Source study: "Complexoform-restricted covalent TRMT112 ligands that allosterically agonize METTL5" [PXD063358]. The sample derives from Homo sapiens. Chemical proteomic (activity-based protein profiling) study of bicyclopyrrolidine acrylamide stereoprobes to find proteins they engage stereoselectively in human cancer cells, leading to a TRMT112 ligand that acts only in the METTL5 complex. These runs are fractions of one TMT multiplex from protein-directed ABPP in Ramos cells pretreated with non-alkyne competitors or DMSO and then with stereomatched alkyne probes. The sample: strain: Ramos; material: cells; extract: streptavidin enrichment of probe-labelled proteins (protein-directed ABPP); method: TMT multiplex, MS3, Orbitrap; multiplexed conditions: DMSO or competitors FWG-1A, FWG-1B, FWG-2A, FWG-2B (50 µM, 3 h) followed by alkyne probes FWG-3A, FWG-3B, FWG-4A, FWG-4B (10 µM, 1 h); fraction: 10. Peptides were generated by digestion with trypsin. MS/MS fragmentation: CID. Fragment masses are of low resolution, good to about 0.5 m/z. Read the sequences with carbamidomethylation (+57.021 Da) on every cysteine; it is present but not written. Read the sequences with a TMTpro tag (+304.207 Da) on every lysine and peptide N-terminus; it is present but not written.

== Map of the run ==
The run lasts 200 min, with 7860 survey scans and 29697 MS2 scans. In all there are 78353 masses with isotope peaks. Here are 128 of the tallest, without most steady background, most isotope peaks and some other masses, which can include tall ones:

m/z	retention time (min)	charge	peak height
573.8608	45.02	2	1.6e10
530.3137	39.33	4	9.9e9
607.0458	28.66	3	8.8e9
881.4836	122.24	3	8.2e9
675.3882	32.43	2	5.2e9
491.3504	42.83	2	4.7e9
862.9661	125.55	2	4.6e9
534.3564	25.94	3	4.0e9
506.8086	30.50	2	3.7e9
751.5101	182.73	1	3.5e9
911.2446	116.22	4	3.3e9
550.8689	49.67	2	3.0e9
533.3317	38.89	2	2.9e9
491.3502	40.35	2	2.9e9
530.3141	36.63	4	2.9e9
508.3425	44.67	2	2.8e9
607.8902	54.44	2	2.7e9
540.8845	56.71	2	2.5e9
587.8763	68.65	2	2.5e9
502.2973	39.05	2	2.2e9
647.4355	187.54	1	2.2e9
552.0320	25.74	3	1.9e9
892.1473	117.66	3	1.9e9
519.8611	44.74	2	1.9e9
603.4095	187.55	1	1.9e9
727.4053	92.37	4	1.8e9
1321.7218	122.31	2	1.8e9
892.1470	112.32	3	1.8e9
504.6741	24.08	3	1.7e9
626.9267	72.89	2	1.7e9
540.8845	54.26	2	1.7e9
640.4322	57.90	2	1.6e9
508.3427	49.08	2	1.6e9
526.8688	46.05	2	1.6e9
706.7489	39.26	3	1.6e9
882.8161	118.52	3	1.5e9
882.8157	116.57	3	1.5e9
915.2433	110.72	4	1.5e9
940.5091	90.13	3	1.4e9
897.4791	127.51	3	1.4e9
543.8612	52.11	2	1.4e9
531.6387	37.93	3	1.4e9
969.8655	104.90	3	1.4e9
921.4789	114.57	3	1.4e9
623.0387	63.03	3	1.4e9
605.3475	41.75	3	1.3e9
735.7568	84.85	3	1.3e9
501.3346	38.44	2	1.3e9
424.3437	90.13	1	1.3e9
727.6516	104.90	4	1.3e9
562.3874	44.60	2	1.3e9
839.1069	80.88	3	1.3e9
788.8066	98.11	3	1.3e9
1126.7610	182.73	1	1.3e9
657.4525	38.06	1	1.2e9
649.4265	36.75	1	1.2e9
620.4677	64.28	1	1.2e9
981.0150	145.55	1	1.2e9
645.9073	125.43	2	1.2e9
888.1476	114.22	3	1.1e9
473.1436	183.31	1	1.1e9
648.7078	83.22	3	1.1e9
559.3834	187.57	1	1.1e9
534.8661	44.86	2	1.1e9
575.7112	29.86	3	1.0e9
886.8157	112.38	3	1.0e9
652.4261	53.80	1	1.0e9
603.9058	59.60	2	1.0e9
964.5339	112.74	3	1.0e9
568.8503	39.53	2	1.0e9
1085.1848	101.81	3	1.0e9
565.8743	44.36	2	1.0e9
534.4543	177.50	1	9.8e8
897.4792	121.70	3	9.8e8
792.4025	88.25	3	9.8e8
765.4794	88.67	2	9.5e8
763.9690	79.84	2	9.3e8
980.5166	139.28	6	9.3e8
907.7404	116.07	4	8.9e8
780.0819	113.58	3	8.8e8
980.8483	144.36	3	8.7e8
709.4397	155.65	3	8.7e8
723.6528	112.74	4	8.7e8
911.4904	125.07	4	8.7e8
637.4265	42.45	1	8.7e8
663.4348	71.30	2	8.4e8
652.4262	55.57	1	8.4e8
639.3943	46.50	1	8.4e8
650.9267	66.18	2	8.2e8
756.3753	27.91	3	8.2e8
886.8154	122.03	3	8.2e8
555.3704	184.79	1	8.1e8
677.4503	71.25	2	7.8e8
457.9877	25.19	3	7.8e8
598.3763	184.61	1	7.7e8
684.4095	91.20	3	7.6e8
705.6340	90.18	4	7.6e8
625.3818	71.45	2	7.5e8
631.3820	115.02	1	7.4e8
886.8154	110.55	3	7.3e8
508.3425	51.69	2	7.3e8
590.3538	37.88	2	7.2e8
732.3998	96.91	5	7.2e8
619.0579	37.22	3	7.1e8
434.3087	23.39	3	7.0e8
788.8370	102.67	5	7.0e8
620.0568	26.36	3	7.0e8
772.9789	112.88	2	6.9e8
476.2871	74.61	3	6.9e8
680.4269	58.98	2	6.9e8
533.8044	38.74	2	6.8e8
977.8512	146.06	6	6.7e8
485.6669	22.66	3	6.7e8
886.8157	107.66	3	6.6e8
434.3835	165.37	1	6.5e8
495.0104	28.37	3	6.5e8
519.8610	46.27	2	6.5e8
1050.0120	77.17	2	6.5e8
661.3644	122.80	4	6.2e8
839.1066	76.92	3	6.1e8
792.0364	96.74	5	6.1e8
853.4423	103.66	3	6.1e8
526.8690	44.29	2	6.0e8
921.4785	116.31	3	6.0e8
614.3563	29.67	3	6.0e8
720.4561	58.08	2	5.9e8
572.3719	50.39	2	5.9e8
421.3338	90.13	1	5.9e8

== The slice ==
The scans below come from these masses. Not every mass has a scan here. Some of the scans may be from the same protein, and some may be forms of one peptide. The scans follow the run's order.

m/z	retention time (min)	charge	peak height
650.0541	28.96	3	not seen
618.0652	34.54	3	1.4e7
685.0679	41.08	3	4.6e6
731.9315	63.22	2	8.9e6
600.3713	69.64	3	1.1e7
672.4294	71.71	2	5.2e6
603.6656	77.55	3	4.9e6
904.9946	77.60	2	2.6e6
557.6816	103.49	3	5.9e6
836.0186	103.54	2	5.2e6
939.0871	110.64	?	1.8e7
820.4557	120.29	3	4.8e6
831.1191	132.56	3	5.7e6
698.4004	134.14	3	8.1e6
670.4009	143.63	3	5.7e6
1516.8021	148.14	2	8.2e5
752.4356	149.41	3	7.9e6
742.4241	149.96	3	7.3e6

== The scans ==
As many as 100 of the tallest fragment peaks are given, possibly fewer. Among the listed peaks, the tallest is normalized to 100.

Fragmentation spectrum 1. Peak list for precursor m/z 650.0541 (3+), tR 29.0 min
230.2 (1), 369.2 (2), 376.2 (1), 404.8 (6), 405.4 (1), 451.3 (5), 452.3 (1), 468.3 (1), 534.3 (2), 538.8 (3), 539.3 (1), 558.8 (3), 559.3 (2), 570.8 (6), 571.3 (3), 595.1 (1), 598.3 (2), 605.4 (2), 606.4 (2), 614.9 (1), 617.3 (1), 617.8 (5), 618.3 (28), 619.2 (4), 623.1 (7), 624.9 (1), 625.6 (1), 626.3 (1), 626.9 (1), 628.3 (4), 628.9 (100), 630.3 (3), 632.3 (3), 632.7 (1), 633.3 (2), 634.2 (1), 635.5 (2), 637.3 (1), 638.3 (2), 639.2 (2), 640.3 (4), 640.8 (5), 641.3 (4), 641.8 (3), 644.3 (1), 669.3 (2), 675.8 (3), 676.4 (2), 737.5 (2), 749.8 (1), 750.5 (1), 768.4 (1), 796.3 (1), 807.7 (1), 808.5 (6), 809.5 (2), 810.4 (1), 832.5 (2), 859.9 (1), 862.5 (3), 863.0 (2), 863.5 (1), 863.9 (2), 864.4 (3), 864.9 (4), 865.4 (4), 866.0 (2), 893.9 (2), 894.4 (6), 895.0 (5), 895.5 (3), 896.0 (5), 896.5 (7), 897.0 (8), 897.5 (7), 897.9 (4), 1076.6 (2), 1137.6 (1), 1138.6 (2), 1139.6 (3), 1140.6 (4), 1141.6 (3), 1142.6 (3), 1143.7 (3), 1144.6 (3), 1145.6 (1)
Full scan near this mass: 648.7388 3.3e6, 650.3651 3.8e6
Peptide: KAPPNYAM(+15.99)K
Chance of being right: 0.90
From: RNA polymerase-associated protein RTF1 homolog (RTF1, Q92541)
Peak assignments: [(808.5, "b2+"), (570.8, "y7++"), (451.3, "y1+"), (1140.6, "y7+"), (1141.6, "y7+ 13C"), (558.8, "b5++"), (598.3, "y2+"), (832.5, "y4+"), (737.5, "b1+"), (809.5, "b2+ 13C"), (452.3, "y1+ 13C")]

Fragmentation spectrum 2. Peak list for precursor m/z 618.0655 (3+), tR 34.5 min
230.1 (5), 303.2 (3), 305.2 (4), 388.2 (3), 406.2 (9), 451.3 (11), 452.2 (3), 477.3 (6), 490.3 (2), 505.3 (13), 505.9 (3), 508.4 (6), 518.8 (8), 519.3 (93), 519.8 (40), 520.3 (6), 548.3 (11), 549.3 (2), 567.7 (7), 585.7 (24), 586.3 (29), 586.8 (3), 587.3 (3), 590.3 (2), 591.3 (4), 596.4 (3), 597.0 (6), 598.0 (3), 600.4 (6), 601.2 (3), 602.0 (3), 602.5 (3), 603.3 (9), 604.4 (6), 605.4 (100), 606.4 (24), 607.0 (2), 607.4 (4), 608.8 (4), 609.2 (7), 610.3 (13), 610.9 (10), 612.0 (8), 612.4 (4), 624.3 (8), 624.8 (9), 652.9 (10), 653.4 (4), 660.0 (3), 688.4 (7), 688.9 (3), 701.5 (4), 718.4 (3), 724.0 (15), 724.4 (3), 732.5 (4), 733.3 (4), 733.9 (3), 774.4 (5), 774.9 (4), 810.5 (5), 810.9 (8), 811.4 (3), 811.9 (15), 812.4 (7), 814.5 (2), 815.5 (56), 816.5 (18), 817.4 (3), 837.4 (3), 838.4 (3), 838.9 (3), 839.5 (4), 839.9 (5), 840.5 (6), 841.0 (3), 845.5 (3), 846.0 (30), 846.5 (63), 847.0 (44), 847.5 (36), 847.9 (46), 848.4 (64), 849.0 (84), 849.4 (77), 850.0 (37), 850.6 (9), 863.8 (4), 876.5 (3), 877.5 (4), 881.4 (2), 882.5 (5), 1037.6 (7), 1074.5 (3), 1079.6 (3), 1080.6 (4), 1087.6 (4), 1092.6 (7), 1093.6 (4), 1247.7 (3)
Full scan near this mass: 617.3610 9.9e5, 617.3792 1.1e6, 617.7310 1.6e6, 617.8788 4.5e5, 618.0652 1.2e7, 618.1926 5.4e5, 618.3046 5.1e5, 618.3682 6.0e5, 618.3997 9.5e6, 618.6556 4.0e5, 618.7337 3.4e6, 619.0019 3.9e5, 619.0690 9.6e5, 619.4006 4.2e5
Peptide: TAAGKPLPGK
Chance of being right: 0.99
From: WD repeat- and FYVE domain-containing protein 4 (WDFY4, Q6ZS81)
Peak assignments: [(605.4, "y3+ or b4+"), (519.3, "b5++"), (815.5, "y5+"), (816.5, "y5+ 13C"), (724.0, "y9++"), (451.3, "y1+"), (548.3, "b3+"), (652.9, "y7++"), (406.2, "b1+"), (624.8, "y6++ or b7++"), (688.4, "y8++"), (477.3, "b2+"), (508.4, "y2+"), (718.4, "y4+"), (452.2, "y1+ 13C"), (490.3, "y2-H2O+"), (549.3, "b3+ 13C")]

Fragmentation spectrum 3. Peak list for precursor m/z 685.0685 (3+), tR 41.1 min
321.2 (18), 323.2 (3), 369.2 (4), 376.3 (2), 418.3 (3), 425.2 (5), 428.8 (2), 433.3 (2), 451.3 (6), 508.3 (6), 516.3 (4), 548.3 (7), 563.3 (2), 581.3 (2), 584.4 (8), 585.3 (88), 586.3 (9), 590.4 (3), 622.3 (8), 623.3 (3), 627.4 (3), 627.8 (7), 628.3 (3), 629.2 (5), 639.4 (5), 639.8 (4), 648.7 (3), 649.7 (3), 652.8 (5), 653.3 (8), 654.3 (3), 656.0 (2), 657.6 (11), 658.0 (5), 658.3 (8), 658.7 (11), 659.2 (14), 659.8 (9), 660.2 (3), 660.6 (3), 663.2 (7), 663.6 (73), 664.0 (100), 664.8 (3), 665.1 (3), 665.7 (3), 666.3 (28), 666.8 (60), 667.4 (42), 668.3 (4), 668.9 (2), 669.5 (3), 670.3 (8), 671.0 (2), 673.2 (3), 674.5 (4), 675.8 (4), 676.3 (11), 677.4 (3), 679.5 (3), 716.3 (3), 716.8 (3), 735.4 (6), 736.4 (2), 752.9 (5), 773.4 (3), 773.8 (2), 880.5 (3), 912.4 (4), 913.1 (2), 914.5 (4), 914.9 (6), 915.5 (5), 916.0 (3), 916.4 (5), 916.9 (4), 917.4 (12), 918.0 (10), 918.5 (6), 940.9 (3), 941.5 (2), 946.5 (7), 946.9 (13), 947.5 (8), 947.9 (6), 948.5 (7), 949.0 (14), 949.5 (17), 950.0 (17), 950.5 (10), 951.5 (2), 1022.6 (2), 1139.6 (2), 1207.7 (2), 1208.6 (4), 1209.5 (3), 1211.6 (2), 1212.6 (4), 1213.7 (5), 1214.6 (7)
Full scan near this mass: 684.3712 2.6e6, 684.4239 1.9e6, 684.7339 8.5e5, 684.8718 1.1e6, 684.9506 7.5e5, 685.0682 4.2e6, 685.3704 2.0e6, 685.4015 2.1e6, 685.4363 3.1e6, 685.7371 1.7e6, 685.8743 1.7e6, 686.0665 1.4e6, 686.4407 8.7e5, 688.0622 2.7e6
Peptide: KFM(+15.99)GTELNGK
Chance of being right: 0.95
From: D-3-phosphoglycerate dehydrogenase (PHGDH, O43175)
Peak assignments: [(585.3, "y8++"), (659.2, "y9++"), (622.3, "y3+"), (735.4, "y4+"), (451.3, "y1+"), (508.3, "y2+"), (623.3, "y3+ 13C"), (736.4, "y4+ 13C"), (1022.6, "y7+")]

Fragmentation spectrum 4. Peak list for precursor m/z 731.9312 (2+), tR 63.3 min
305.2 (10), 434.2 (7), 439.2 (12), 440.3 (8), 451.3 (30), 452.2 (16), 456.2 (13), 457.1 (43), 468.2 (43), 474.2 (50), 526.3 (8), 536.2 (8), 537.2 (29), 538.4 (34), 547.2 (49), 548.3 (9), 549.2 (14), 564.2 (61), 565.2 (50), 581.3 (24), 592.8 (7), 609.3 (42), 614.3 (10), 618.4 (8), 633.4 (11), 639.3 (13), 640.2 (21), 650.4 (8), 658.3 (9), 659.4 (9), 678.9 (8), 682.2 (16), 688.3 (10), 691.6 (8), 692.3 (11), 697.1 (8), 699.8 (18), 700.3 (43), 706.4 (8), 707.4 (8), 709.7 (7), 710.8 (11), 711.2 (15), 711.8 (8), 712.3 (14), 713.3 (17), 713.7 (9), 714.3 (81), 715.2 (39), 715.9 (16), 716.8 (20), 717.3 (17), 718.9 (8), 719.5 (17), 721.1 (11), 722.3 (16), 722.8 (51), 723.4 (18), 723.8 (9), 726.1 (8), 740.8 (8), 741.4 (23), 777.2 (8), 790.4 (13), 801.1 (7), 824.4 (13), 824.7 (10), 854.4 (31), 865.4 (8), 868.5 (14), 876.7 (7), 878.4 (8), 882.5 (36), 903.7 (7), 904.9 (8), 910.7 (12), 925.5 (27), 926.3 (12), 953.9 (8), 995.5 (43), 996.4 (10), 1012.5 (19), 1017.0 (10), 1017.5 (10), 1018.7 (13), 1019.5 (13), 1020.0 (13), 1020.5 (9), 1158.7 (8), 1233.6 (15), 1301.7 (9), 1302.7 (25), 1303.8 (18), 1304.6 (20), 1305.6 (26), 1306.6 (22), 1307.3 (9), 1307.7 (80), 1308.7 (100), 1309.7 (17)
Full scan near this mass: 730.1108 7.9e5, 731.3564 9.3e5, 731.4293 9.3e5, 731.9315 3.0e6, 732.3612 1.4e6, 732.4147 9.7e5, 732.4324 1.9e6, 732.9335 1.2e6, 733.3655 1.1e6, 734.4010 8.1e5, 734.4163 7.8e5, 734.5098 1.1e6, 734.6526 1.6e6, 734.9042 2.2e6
Peptide: YLCIASK
Chance of being right: 0.99
From: Protein strawberry notch homolog 1 (SBNO1, A3KN83)
Peak assignments: [(722.8, "p-H2O++"), (995.5, "y6+"), (468.2, "b1+"), (609.3, "y3+"), (882.5, "y5+"), (538.4, "y2+"), (854.4, "b4+"), (451.3, "y1+"), (925.5, "b5+"), (581.3, "b2+"), (741.4, "b3+"), (1012.5, "b6+"), (713.3, "a3+"), (926.3, "b5+ 13C"), (996.4, "y6+ 13C"), (865.4, "y5-NH3+"), (434.2, "y1-NH3+")]

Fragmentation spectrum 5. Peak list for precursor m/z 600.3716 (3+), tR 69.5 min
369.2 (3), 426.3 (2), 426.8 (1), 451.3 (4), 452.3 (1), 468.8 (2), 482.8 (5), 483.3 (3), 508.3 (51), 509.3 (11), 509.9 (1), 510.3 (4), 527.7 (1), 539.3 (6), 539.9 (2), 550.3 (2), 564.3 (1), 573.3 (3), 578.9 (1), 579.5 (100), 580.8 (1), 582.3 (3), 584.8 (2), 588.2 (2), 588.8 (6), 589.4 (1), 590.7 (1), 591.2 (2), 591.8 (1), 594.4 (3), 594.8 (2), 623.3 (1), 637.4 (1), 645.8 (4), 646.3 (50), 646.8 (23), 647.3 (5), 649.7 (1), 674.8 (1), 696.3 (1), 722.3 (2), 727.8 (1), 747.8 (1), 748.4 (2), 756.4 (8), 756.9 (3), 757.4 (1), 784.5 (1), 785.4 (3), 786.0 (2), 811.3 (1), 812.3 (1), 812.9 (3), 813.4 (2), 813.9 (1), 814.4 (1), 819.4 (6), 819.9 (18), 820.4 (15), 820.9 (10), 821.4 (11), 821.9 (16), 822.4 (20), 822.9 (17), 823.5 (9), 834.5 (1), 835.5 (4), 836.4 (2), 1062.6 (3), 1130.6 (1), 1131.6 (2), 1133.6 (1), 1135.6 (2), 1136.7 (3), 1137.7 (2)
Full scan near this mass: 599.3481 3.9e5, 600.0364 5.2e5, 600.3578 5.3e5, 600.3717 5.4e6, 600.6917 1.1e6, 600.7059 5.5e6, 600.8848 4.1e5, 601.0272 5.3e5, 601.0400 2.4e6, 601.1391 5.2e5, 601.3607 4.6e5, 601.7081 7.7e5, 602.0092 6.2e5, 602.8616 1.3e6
Peptide: KNILVDYGLR
Chance of being right: 0.99
From: Acetyl-CoA carboxylase 2 (ACACB, O00763)
Peak assignments: [(508.3, "y4+"), (646.3, "b6++"), (509.3, "y4+ 13C"), (756.4, "b8++"), (588.8, "b5++"), (539.3, "b4++"), (835.5, "y7+"), (812.9, "b9++"), (369.2, "b1++"), (1062.6, "y9+"), (426.3, "b2++"), (722.3, "y6+"), (836.4, "y7+ 13C")]

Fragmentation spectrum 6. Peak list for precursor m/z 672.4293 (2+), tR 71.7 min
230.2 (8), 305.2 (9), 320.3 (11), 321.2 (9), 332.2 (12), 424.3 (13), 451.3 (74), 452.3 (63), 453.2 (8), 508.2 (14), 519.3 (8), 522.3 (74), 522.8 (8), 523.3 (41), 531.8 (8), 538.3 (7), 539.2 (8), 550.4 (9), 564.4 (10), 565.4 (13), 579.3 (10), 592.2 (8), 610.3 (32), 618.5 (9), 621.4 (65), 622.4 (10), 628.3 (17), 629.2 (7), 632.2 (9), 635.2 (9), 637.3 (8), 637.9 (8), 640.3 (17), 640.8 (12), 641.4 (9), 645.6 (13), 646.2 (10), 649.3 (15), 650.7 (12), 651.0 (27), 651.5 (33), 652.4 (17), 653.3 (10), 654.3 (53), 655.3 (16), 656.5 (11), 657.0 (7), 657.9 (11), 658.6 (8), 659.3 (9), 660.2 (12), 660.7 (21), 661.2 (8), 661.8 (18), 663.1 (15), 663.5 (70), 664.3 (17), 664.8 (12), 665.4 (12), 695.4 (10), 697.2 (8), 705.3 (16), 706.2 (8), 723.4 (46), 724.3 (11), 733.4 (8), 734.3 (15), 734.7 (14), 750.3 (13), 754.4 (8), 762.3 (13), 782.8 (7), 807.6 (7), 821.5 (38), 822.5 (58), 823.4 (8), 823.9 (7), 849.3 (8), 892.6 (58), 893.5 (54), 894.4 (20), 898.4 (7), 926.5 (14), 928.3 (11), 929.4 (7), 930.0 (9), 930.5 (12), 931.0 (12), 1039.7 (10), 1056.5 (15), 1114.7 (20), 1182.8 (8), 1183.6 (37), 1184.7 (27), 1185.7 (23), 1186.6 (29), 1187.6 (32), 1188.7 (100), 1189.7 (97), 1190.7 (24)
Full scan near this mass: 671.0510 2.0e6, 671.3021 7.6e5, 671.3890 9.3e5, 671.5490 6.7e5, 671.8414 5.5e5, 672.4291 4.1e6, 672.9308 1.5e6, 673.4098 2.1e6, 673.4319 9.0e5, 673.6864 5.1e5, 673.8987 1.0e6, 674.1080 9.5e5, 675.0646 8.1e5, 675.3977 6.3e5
Peptide: FASIVAK
Chance of being right: 0.99
From: Protein strawberry notch homolog 1 (SBNO1, A3KN83) (or a close relative)
Peak assignments: [(451.3, "y1+"), (522.3, "y2+"), (663.5, "p-H2O++"), (621.4, "y3+"), (822.5, "b5+"), (892.6, "y6+"), (723.4, "b4+"), (821.5, "y5+"), (610.3, "b3+"), (705.3, "b4-H2O+"), (424.3, "a1+"), (724.3, "b4+ 13C"), (695.4, "a4+"), (622.4, "y3+ 13C"), (706.2, "b4-H2O+ 13C"), (823.4, "b5+ 13C"), (592.2, "b3-H2O+")]

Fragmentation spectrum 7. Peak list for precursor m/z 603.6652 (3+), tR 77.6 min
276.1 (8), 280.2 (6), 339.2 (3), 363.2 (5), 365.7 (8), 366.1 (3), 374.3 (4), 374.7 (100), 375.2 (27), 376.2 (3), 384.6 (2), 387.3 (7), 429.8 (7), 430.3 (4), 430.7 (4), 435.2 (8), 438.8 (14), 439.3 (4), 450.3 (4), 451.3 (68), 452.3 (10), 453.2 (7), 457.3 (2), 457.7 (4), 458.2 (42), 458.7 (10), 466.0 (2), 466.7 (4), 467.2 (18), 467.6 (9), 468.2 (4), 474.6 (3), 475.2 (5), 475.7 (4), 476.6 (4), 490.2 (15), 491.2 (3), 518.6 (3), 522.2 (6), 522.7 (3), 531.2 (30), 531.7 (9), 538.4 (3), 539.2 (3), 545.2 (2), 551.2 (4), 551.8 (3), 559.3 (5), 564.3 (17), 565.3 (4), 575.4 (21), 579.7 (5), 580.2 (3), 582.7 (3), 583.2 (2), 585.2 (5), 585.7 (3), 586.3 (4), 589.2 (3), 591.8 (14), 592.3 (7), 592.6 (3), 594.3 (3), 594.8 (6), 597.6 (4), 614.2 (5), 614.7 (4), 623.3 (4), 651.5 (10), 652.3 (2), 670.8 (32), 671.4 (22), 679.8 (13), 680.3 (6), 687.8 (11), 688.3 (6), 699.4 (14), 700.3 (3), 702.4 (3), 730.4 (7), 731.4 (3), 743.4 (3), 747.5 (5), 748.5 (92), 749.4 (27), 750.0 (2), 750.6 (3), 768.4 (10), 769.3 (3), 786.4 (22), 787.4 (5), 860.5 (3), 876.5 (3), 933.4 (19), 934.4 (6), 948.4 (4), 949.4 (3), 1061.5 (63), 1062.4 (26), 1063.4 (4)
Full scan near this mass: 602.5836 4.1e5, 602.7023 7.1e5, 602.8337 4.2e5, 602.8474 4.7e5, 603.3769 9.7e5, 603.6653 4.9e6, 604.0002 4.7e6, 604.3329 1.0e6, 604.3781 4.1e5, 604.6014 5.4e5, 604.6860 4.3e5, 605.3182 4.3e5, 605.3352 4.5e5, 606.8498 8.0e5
Peptide: SFCSFQPSLK
Chance of being right: 0.99
From: WD repeat- and FYVE domain-containing protein 4 (WDFY4, Q6ZS81)
Peak assignments: [(374.7, "y4++"), (748.5, "y4+"), (451.3, "y1+"), (1061.5, "b6+"), (458.2, "b5-H2O++"), (670.8, "b9-H2O++"), (531.2, "b6++"), (749.4, "y4+ 13C"), (1062.4, "b6+ 13C"), (786.4, "b4+"), (933.4, "b5+"), (467.2, "b5++"), (564.3, "y2+"), (438.8, "y5++"), (699.4, "b3+"), (679.8, "b9++"), (452.3, "y1+ 13C"), (651.5, "y3+"), (768.4, "b4-H2O+"), (934.4, "b5+ 13C"), (787.4, "b4+ 13C"), (565.3, "y2+ 13C"), (876.5, "y5+"), (539.2, "b2+"), (769.3, "b4-H2O+ 13C"), (652.3, "y3+ 13C")]

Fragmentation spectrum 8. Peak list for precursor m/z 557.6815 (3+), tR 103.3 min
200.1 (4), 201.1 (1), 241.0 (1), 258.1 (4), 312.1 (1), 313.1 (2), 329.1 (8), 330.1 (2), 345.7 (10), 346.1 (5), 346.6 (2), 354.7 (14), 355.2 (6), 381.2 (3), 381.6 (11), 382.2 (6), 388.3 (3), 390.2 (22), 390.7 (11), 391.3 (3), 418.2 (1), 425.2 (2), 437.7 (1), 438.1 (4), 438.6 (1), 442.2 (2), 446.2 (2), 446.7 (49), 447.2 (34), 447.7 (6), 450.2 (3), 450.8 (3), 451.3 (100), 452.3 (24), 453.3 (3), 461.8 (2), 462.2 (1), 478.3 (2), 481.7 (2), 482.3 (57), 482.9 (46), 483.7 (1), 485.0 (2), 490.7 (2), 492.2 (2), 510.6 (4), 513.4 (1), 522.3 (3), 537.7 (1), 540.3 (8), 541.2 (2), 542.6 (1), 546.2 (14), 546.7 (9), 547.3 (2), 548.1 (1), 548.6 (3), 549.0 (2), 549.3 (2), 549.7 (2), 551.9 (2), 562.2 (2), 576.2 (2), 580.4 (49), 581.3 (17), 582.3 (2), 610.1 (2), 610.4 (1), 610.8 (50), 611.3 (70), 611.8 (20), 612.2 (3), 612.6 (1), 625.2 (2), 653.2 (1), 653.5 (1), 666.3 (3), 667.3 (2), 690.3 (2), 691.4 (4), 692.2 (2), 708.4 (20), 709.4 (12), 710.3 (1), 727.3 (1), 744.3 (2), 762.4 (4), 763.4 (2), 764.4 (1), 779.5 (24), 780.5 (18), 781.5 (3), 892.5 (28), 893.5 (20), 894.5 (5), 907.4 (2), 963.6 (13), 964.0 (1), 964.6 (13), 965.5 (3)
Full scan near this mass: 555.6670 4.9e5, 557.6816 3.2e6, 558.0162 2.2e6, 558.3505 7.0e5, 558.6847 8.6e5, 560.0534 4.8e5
Peptide: ITFLIAQEK
Chance of being right: 0.99
From: Acetyl-CoA carboxylase 2 (ACACB, O00763)
Peak assignments: [(451.3, "y1+"), (611.3, "b8++"), (482.3, "b6++"), (580.4, "y2+"), (446.7, "y5++ or b5++"), (892.5, "y5+ or b5+"), (779.5, "y4+ or b4+"), (452.3, "y1+ 13C"), (708.4, "y3+"), (581.3, "y2+ 13C"), (546.2, "b7++"), (354.7, "y3++"), (963.6, "b6+"), (709.4, "y3+ 13C"), (390.7, "y4++ or b4++"), (691.4, "y3-NH3+"), (762.4, "y4-NH3+"), (666.3, "b3+"), (692.2, "y3-NH3+ 13C"), (763.4, "y4-NH3+ 13C"), (667.3, "b3+ 13C")]

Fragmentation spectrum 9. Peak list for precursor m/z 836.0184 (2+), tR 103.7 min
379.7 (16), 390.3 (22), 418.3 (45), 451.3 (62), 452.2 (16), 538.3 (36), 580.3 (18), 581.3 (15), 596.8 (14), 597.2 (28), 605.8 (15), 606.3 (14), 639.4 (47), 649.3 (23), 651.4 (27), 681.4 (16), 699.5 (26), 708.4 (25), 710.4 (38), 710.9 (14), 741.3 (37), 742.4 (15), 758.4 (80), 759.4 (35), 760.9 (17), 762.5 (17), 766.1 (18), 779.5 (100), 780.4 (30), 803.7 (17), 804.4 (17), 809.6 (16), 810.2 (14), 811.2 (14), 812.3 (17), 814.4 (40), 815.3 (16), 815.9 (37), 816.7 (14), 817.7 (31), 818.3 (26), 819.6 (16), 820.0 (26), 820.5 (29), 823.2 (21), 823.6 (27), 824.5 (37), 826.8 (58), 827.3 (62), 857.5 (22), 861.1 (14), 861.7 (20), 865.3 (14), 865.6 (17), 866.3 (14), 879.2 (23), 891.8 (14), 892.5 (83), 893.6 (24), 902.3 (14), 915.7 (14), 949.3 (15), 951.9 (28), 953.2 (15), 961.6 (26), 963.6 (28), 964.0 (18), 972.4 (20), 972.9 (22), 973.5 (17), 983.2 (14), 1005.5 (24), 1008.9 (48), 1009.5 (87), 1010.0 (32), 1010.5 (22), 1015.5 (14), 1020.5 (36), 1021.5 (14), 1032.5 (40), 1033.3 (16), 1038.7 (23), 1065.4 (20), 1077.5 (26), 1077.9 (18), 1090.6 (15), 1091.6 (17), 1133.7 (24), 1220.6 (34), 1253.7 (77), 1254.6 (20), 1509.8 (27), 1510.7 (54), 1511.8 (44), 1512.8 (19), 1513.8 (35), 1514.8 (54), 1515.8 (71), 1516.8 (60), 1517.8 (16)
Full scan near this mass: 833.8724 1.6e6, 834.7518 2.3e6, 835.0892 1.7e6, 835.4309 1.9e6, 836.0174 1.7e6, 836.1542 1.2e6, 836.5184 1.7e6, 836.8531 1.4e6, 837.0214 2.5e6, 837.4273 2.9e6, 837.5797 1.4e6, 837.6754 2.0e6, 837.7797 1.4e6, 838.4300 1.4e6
Same neutral mass as scan 8, at another charge and at about the same time. Shared peaks include that scan's b6+, y1+, y2+ and y3+.
Peptide: ITFLIAQEK
Chance of being right: 0.99
From: Acetyl-CoA carboxylase 2 (ACACB, O00763)
Peak assignments: [(779.5, "y4+"), (892.5, "y5+"), (1253.7, "y8+"), (451.3, "y1+"), (827.3, "p-H2O++"), (418.3, "b1+"), (1220.6, "b8+"), (780.4, "y4+ 13C"), (963.6, "b6+"), (708.4, "y3+"), (893.6, "y5+ 13C"), (1005.5, "y6+"), (390.3, "a1+"), (1254.6, "y8+ 13C"), (580.3, "y2+"), (1091.6, "b7+"), (452.2, "y1+ 13C")]

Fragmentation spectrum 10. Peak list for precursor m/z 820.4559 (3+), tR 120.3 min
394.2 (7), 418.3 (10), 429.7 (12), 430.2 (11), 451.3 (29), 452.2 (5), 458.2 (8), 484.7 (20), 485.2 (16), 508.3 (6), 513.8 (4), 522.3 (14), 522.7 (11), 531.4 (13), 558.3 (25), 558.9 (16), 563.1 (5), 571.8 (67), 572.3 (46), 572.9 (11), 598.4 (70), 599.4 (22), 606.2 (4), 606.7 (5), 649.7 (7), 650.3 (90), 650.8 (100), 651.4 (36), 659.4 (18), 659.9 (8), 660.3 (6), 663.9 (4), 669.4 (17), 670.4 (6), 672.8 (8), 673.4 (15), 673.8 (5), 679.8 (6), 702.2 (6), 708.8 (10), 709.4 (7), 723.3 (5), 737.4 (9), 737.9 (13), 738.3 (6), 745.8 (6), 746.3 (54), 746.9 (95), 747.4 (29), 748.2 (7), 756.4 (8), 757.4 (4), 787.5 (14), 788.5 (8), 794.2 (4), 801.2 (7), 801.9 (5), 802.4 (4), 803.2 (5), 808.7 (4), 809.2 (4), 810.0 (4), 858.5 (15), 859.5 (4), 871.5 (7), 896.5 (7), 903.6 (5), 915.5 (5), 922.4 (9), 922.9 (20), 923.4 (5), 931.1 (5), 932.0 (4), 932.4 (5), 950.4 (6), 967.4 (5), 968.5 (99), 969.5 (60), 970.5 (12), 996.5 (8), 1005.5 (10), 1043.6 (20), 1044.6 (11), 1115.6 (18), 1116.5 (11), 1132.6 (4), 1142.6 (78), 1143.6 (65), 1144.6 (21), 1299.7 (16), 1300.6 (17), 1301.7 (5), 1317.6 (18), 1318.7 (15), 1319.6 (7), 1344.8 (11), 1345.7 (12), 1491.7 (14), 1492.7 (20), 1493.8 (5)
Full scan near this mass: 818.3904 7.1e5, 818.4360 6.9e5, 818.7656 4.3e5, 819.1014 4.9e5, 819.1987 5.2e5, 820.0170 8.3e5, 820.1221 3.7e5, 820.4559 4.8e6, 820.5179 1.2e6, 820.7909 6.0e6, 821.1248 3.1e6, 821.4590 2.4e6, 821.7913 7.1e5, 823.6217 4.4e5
Peptide: IIQQAGQVWFPDSAYK
Chance of being right: 0.99
From: Acetyl-CoA carboxylase 2 (ACACB, O00763)
Peak assignments: [(650.3, "y8-H2O++"), (1142.6, "b8+"), (571.8, "b8++"), (1143.6, "b8+ 13C"), (451.3, "y1+"), (1043.6, "b7+"), (659.4, "b3+ or y8++"), (1317.6, "y8+"), (1300.6, "y8-NH3+"), (858.5, "b5+"), (1318.7, "y8+ 13C"), (522.3, "b7++"), (787.5, "b4+"), (531.4, "b2+"), (429.7, "b5++"), (1044.6, "b7+ 13C"), (708.8, "y9++"), (418.3, "b1+"), (1005.5, "b15++"), (788.5, "b4+ 13C"), (1301.7, "y8-NH3+ 13C"), (915.5, "b6+"), (452.2, "y1+ 13C"), (859.5, "b5+ 13C")]

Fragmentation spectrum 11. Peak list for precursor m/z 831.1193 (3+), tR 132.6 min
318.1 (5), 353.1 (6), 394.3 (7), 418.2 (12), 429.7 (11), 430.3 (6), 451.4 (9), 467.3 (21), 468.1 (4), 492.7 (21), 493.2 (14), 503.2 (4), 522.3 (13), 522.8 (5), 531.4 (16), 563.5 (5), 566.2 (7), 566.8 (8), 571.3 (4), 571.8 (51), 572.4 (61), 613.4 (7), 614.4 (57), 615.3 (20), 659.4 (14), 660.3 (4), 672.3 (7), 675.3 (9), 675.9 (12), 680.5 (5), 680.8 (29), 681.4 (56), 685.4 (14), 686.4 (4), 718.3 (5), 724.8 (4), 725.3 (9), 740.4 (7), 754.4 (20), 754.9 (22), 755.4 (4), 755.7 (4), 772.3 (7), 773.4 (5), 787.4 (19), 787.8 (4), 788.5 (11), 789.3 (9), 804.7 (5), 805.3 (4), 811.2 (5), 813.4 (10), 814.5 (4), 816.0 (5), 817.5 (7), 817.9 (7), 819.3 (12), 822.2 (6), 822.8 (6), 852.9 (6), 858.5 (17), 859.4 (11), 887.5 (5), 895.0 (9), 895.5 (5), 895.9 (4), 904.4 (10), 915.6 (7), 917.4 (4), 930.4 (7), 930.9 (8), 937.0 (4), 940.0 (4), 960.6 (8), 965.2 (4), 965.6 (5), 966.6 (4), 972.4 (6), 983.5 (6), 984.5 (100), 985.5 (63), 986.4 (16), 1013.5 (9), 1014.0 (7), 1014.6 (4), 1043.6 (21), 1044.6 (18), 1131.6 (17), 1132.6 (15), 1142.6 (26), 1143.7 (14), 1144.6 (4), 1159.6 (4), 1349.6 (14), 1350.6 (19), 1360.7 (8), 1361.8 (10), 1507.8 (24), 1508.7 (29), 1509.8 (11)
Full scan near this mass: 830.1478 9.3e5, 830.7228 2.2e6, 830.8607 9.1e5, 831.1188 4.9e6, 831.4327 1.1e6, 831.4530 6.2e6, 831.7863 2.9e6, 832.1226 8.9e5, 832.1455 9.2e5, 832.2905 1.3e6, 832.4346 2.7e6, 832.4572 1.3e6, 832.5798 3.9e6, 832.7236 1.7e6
Relative to scan 10, this peptide measures about 31.99 Da heavier. Shared peaks include that scan's b5+, b5++, b6+, b7+, b7++, b8+, b8++ and y1+. Moved by the same mass: that scan's y8+ to 1349.6.
Peptide: IIQQAGQVW(+31.99)FPDSAYK
Chance of being right: 0.90
From: Acetyl-CoA carboxylase 2 (ACACB, O00763)
Peak assignments: [(984.5, "y6+"), (985.5, "y6+ 13C"), (614.4, "y2+"), (571.8, "b8++"), (680.8, "b9++"), (1142.6, "b8+"), (1507.8, "b10+"), (754.9, "b10++"), (1043.6, "b7+"), (492.7, "y6++"), (615.3, "y2+ 13C"), (787.4, "b4+"), (1044.6, "b7+ 13C"), (858.5, "b5+"), (1131.6, "y7+"), (531.4, "b2+"), (1132.6, "y7+ 13C"), (659.4, "b3+"), (685.4, "y3+"), (1349.6, "y8+"), (1143.7, "b8+ 13C"), (522.3, "b7++"), (418.2, "b1+"), (429.7, "b5++"), (859.4, "b5+ 13C"), (904.4, "b13++"), (451.4, "y1+"), (675.3, "y8++"), (725.3, "y9++"), (895.0, "b13-H2O++"), (1360.7, "b9+"), (930.4, "b14-H2O++"), (915.6, "b6+"), (566.2, "y7++"), (817.5, "y11++"), (852.9, "y12++"), (887.5, "y5+"), (686.4, "y3+ 13C"), (660.3, "b3+ 13C")]

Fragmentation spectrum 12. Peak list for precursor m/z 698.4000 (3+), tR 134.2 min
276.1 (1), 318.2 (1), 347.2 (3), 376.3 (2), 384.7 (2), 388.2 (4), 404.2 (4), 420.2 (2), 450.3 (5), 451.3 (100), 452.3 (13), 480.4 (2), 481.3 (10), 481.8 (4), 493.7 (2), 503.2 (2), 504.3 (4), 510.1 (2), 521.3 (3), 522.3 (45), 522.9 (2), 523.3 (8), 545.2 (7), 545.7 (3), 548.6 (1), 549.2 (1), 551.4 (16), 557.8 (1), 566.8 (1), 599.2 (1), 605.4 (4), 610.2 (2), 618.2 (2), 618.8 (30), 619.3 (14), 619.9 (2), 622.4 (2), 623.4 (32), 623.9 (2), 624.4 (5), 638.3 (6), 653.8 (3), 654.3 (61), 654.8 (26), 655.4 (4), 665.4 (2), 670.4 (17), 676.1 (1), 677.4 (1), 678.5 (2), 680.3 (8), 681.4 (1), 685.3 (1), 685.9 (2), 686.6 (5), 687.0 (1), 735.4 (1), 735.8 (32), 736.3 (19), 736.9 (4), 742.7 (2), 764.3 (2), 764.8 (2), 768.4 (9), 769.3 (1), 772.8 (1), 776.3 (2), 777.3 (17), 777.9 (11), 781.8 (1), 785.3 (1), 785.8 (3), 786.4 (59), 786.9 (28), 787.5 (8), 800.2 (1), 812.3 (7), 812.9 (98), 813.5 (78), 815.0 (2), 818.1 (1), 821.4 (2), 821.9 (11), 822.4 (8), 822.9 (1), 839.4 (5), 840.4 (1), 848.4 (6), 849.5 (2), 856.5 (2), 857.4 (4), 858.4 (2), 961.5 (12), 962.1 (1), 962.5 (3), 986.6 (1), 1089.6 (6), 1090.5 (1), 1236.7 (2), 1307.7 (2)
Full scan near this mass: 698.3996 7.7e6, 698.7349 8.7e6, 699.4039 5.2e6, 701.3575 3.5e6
Peptide: GFEPLIQFAYTAK
Chance of being right: 0.98
From: Transcription regulator protein BACH1 (BACH1, O14867)
Peak assignments: [(451.3, "y1+"), (812.9, "b12-H2O++"), (654.3, "b9++"), (522.3, "y2+"), (623.4, "y3+"), (735.8, "b10++"), (618.8, "b8++"), (786.9, "b11++"), (777.3, "b11-H2O++"), (452.3, "y1+ 13C"), (961.5, "b6+"), (821.9, "b12++"), (481.3, "a2+ or b6++"), (768.4, "y4-H2O+"), (545.2, "b7++"), (638.3, "b3+"), (1089.6, "b7+"), (848.4, "b5+"), (839.4, "y5-H2O+"), (605.4, "y3-H2O+"), (857.4, "y5+"), (504.3, "y2-H2O+"), (493.7, "y6-H2O++"), (1236.7, "b8+"), (858.4, "y5+ 13C"), (849.5, "b5+ 13C"), (769.3, "y4-H2O+ 13C"), (840.4, "y5-H2O+ 13C"), (1090.5, "b7+ 13C")]

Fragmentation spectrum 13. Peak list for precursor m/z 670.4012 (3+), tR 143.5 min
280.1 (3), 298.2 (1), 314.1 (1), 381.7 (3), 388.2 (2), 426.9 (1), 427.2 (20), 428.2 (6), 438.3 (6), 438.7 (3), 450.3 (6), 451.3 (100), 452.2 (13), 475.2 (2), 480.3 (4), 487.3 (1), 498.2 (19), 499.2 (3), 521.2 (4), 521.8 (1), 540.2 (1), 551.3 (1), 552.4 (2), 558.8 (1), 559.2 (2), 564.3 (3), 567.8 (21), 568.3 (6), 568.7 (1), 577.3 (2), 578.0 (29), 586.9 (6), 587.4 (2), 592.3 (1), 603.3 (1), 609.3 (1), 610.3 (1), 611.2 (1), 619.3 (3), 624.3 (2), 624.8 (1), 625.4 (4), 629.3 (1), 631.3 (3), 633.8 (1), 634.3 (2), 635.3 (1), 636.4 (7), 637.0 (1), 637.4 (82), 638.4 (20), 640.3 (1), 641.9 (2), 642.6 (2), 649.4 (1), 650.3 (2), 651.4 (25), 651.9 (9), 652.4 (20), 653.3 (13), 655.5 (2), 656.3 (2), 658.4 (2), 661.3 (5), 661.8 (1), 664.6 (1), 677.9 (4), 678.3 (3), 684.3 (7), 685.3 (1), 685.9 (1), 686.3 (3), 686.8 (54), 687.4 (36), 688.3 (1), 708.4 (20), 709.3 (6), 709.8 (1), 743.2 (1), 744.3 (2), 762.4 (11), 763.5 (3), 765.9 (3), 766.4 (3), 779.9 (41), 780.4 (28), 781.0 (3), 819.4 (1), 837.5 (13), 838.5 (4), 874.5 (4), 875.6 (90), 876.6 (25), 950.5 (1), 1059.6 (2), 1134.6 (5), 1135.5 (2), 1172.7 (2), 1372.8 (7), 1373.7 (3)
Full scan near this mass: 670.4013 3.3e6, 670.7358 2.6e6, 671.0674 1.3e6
Peptide: GISSLLPSLEAWK
Chance of being right: 0.99
From: D-3-phosphoglycerate dehydrogenase (PHGDH, O43175)
Peak assignments: [(451.3, "y1+"), (875.6, "b6+"), (637.4, "y2+"), (686.8, "b11++"), (779.9, "b12++"), (578.0, "b9-H2O++"), (876.6, "b6+ 13C"), (651.4, "b10++"), (567.8, "y7++"), (638.4, "y2+ 13C"), (708.4, "y3+"), (452.2, "y1+ 13C"), (837.5, "y4+"), (762.4, "b5+"), (1372.8, "b11+"), (586.9, "b9++"), (709.3, "y3+ 13C"), (438.3, "b6++"), (1134.6, "y7+"), (677.9, "b11-H2O++"), (838.5, "y4+ 13C"), (763.5, "b5+ 13C"), (619.3, "y2-H2O+"), (631.3, "b4-H2O+"), (1373.7, "b11+ 13C"), (1135.5, "y7+ 13C"), (475.2, "b2+"), (1172.7, "b9+")]

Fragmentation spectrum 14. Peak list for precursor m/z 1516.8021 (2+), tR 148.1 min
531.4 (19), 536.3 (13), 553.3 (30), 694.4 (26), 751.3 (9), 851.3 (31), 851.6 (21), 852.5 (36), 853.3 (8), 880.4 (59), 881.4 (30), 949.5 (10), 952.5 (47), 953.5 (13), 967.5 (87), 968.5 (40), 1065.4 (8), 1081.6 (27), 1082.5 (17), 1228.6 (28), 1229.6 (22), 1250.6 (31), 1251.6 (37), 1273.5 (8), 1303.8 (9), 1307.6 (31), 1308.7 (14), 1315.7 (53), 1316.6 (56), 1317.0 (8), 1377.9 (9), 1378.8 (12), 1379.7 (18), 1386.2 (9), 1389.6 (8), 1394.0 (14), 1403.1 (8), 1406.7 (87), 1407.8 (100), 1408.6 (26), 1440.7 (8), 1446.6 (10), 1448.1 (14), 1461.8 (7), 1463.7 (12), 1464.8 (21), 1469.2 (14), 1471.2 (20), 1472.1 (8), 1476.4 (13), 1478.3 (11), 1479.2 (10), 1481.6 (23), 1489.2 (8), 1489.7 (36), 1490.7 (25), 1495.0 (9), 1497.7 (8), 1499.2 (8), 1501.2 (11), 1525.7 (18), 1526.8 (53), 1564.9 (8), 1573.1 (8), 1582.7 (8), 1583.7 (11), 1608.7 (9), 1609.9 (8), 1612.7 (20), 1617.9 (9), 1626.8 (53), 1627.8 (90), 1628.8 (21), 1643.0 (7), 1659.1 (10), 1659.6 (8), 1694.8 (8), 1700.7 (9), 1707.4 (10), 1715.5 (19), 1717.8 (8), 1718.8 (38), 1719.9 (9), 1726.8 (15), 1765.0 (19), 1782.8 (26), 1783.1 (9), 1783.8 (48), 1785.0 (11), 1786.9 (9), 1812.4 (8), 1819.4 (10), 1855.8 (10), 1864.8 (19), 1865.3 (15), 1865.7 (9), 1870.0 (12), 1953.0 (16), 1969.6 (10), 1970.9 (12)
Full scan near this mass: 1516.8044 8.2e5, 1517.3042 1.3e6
Peptide: LLYGESPWGVTPISFETPSNPPLAR
Chance of being right: 0.99
From: Acetyl-CoA carboxylase 2 (ACACB, O00763)
Peak assignments: [(1406.7, "b10+"), (967.5, "b6+"), (880.4, "b5+"), (1315.7, "y12+"), (1626.8, "y15+"), (952.5, "y9+"), (968.5, "b6+ 13C"), (1251.6, "y23++"), (852.5, "a5+"), (1489.7, "b11-H2O+"), (851.3, "y8+"), (1250.6, "b8+"), (1307.6, "b9+"), (881.4, "b5+ 13C"), (553.3, "y5+"), (1228.6, "y11+"), (1081.6, "y10+"), (694.4, "b3+"), (1782.8, "y17+"), (1490.7, "b11-H2O+ 13C"), (1229.6, "y11+ 13C"), (531.4, "b2+"), (1525.7, "y14+"), (1082.5, "y10+ 13C"), (1308.7, "b9+ 13C"), (953.5, "y9+ 13C"), (1378.8, "a10+"), (949.5, "b6-H2O+"), (751.3, "b4+"), (1786.9, "b14-H2O+"), (1717.8, "b13+")]

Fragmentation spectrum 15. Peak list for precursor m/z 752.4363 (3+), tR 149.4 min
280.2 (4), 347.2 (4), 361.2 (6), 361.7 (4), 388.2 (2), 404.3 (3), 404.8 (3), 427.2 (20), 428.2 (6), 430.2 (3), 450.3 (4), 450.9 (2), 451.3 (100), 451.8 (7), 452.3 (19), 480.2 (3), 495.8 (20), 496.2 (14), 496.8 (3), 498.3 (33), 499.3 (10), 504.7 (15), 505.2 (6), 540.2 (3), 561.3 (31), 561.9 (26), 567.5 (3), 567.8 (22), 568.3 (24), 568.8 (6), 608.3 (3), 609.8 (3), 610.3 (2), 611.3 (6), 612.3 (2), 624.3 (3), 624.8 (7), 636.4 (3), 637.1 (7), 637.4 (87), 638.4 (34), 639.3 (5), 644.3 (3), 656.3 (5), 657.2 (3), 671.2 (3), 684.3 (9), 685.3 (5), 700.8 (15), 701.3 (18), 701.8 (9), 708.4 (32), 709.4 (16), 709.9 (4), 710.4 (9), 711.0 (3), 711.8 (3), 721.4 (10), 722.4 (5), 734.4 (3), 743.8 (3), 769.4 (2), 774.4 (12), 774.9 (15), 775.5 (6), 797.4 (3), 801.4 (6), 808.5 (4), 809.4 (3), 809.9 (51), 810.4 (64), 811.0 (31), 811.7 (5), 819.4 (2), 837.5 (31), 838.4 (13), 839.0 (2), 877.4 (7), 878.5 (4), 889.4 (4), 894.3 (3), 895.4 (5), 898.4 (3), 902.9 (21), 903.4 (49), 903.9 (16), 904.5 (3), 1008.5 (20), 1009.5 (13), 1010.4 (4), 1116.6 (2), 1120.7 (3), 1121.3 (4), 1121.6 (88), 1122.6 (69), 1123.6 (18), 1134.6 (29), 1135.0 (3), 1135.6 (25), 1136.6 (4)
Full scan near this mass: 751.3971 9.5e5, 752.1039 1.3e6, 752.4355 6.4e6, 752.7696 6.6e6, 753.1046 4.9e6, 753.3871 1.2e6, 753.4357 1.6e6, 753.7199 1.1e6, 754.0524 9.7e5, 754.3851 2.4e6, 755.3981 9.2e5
Relative to scan 13, this peptide measures about 246.11 Da heavier. Recurring here: scan 13's y1+, y2+, y3+, y4+ and y7+. Shifted by that mass, divided by the ion's charge: that scan's b2+ to 721.4 (b4+ here), b5+ to 1008.5 (b7+ here), b6+ to 1121.6 (b8+ here), b6++ to 561.3 (b8++ here).
Peptide: VM(+15.99)GISSLLPSLEAWK
Chance of being right: 0.99
From: D-3-phosphoglycerate dehydrogenase (PHGDH, O43175)
Peak assignments: [(451.3, "y1+"), (1121.6, "b8+"), (637.4, "y2+"), (1122.6, "b8+ 13C"), (810.4, "b13++"), (903.4, "b14++"), (638.4, "y2+ 13C"), (708.4, "y3+"), (561.3, "b8++"), (837.5, "y4+"), (1134.6, "y7+"), (568.3, "y7++"), (495.8, "b7-H2O++"), (1008.5, "b7+"), (709.4, "y3+ 13C"), (700.8, "b11-H2O++"), (774.9, "b12++"), (504.7, "b7++"), (1009.5, "b7+ 13C"), (838.4, "y4+ 13C"), (721.4, "b4+"), (877.4, "b6-H2O+"), (722.4, "b4+ 13C"), (878.5, "b6-H2O+ 13C"), (808.5, "b5+"), (404.3, "b1+"), (624.3, "y8++"), (608.3, "b3+"), (819.4, "y4-H2O+")]

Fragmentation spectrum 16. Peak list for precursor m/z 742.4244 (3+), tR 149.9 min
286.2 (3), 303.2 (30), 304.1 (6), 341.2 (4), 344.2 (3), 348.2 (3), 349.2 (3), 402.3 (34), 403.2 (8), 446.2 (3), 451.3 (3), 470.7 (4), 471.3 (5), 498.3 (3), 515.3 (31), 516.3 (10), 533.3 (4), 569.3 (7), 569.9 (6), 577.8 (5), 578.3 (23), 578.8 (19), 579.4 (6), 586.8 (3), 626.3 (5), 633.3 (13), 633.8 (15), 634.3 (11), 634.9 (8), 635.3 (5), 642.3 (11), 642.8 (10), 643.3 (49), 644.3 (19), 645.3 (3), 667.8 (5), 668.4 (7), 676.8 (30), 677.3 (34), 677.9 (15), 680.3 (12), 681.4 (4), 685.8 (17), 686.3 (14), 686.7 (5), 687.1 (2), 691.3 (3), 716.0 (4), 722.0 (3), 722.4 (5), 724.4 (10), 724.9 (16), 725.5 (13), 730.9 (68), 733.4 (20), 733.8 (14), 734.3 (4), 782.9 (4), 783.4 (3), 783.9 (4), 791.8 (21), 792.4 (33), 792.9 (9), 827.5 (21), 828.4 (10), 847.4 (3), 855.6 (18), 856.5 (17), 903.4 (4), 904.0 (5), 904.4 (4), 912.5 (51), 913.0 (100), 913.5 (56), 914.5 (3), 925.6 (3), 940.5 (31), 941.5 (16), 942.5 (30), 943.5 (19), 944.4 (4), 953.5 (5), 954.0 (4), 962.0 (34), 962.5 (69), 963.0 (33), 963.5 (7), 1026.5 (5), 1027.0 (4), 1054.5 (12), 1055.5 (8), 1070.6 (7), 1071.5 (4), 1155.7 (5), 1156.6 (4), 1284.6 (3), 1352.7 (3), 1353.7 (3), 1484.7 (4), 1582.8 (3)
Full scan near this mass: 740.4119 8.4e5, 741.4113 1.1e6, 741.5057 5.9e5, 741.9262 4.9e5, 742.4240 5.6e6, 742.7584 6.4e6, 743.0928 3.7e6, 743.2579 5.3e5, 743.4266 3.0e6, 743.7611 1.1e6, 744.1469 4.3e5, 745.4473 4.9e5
Peptide: EVFFINTQSIVQLVQR
Chance of being right: 0.99
From: Acetyl-CoA carboxylase 2 (ACACB, O00763)
Peak assignments: [(913.0, "b13++"), (962.5, "b14++"), (643.3, "y5+"), (402.3, "y3+"), (792.4, "b11++"), (940.5, "b5+"), (515.3, "y4+"), (303.2, "y2+"), (676.8, "b9-H2O++"), (942.5, "y8+"), (578.3, "b7++ or y10-NH3++"), (827.5, "b4+"), (733.4, "b10-H2O++"), (644.3, "y5+ 13C"), (943.5, "y8+ 13C"), (855.6, "y7+"), (685.8, "b9++"), (941.5, "b5+ 13C"), (725.5, "y6-NH3+"), (633.3, "b8-H2O++"), (1054.5, "b6+"), (680.3, "b3+"), (642.3, "b8++"), (828.4, "b4+ 13C"), (516.3, "y4+ 13C"), (724.4, "y6-H2O+"), (1055.5, "b6+ 13C"), (403.2, "y3+ 13C"), (1070.6, "y9+"), (1155.7, "b7+"), (626.3, "y5-NH3+"), (1156.6, "b7+ 13C"), (533.3, "b2+"), (1071.5, "y9+ 13C"), (782.9, "b11-H2O++"), (681.4, "b3+ 13C"), (498.3, "y4-NH3+"), (286.2, "y2-NH3+")]

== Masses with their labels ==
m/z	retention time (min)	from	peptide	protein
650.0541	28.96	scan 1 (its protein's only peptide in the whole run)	KAPPNYAM(+15.99)K	RTF1 (rests on one peptide)
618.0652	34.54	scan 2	TAAGKPLPGK	WDFY4
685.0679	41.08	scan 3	KFM(+15.99)GTELNGK	PHGDH
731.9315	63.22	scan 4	YLCIASK	SBNO1
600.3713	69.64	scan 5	KNILVDYGLR	ACACB
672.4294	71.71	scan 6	FASIVAK	SBNO1 (or a close relative)
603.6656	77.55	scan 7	SFCSFQPSLK	WDFY4
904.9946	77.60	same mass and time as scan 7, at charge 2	SFCSFQPSLK	WDFY4
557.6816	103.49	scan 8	ITFLIAQEK	ACACB
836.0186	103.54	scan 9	ITFLIAQEK	ACACB
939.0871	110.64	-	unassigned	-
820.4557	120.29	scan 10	IIQQAGQVWFPDSAYK	ACACB
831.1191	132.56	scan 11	IIQQAGQVW(+31.99)FPDSAYK	ACACB
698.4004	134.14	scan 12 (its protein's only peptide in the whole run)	GFEPLIQFAYTAK	BACH1 (rests on one peptide)
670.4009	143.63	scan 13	GISSLLPSLEAWK	PHGDH
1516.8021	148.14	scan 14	LLYGESPWGVTPISFETPSNPPLAR	ACACB
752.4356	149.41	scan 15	VM(+15.99)GISSLLPSLEAWK	PHGDH
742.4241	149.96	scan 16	EVFFINTQSIVQLVQR	ACACB

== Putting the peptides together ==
- Scans 2 and 7: 2 peptides of WD repeat- and FYVE domain-containing protein 4 (WDFY4, Q6ZS81). These scans cover residues 2508-2517 and 2822-2831 of its 3184 residues.
- Scans 3, 13 and 15: 3 peptides of D-3-phosphoglycerate dehydrogenase (PHGDH, O43175). These scans cover residues 137-146 and 508-522 of its 533 residues.
- Scans 4 and 6: 2 peptides of Protein strawberry notch homolog 1 (SBNO1, A3KN83). These scans cover residues 603-609 and 1005-1011 of its 1393 residues. 1 of the peptides could also come from a close relative.
- Scans 5, 8, 9, 10, 11, 14 and 16: 5 peptides of Acetyl-CoA carboxylase 2 (ACACB, O00763). These scans cover residues 621-645, 1102-1117, 1450-1459, 1461-1469 and 2121-2136 of its 2458 residues.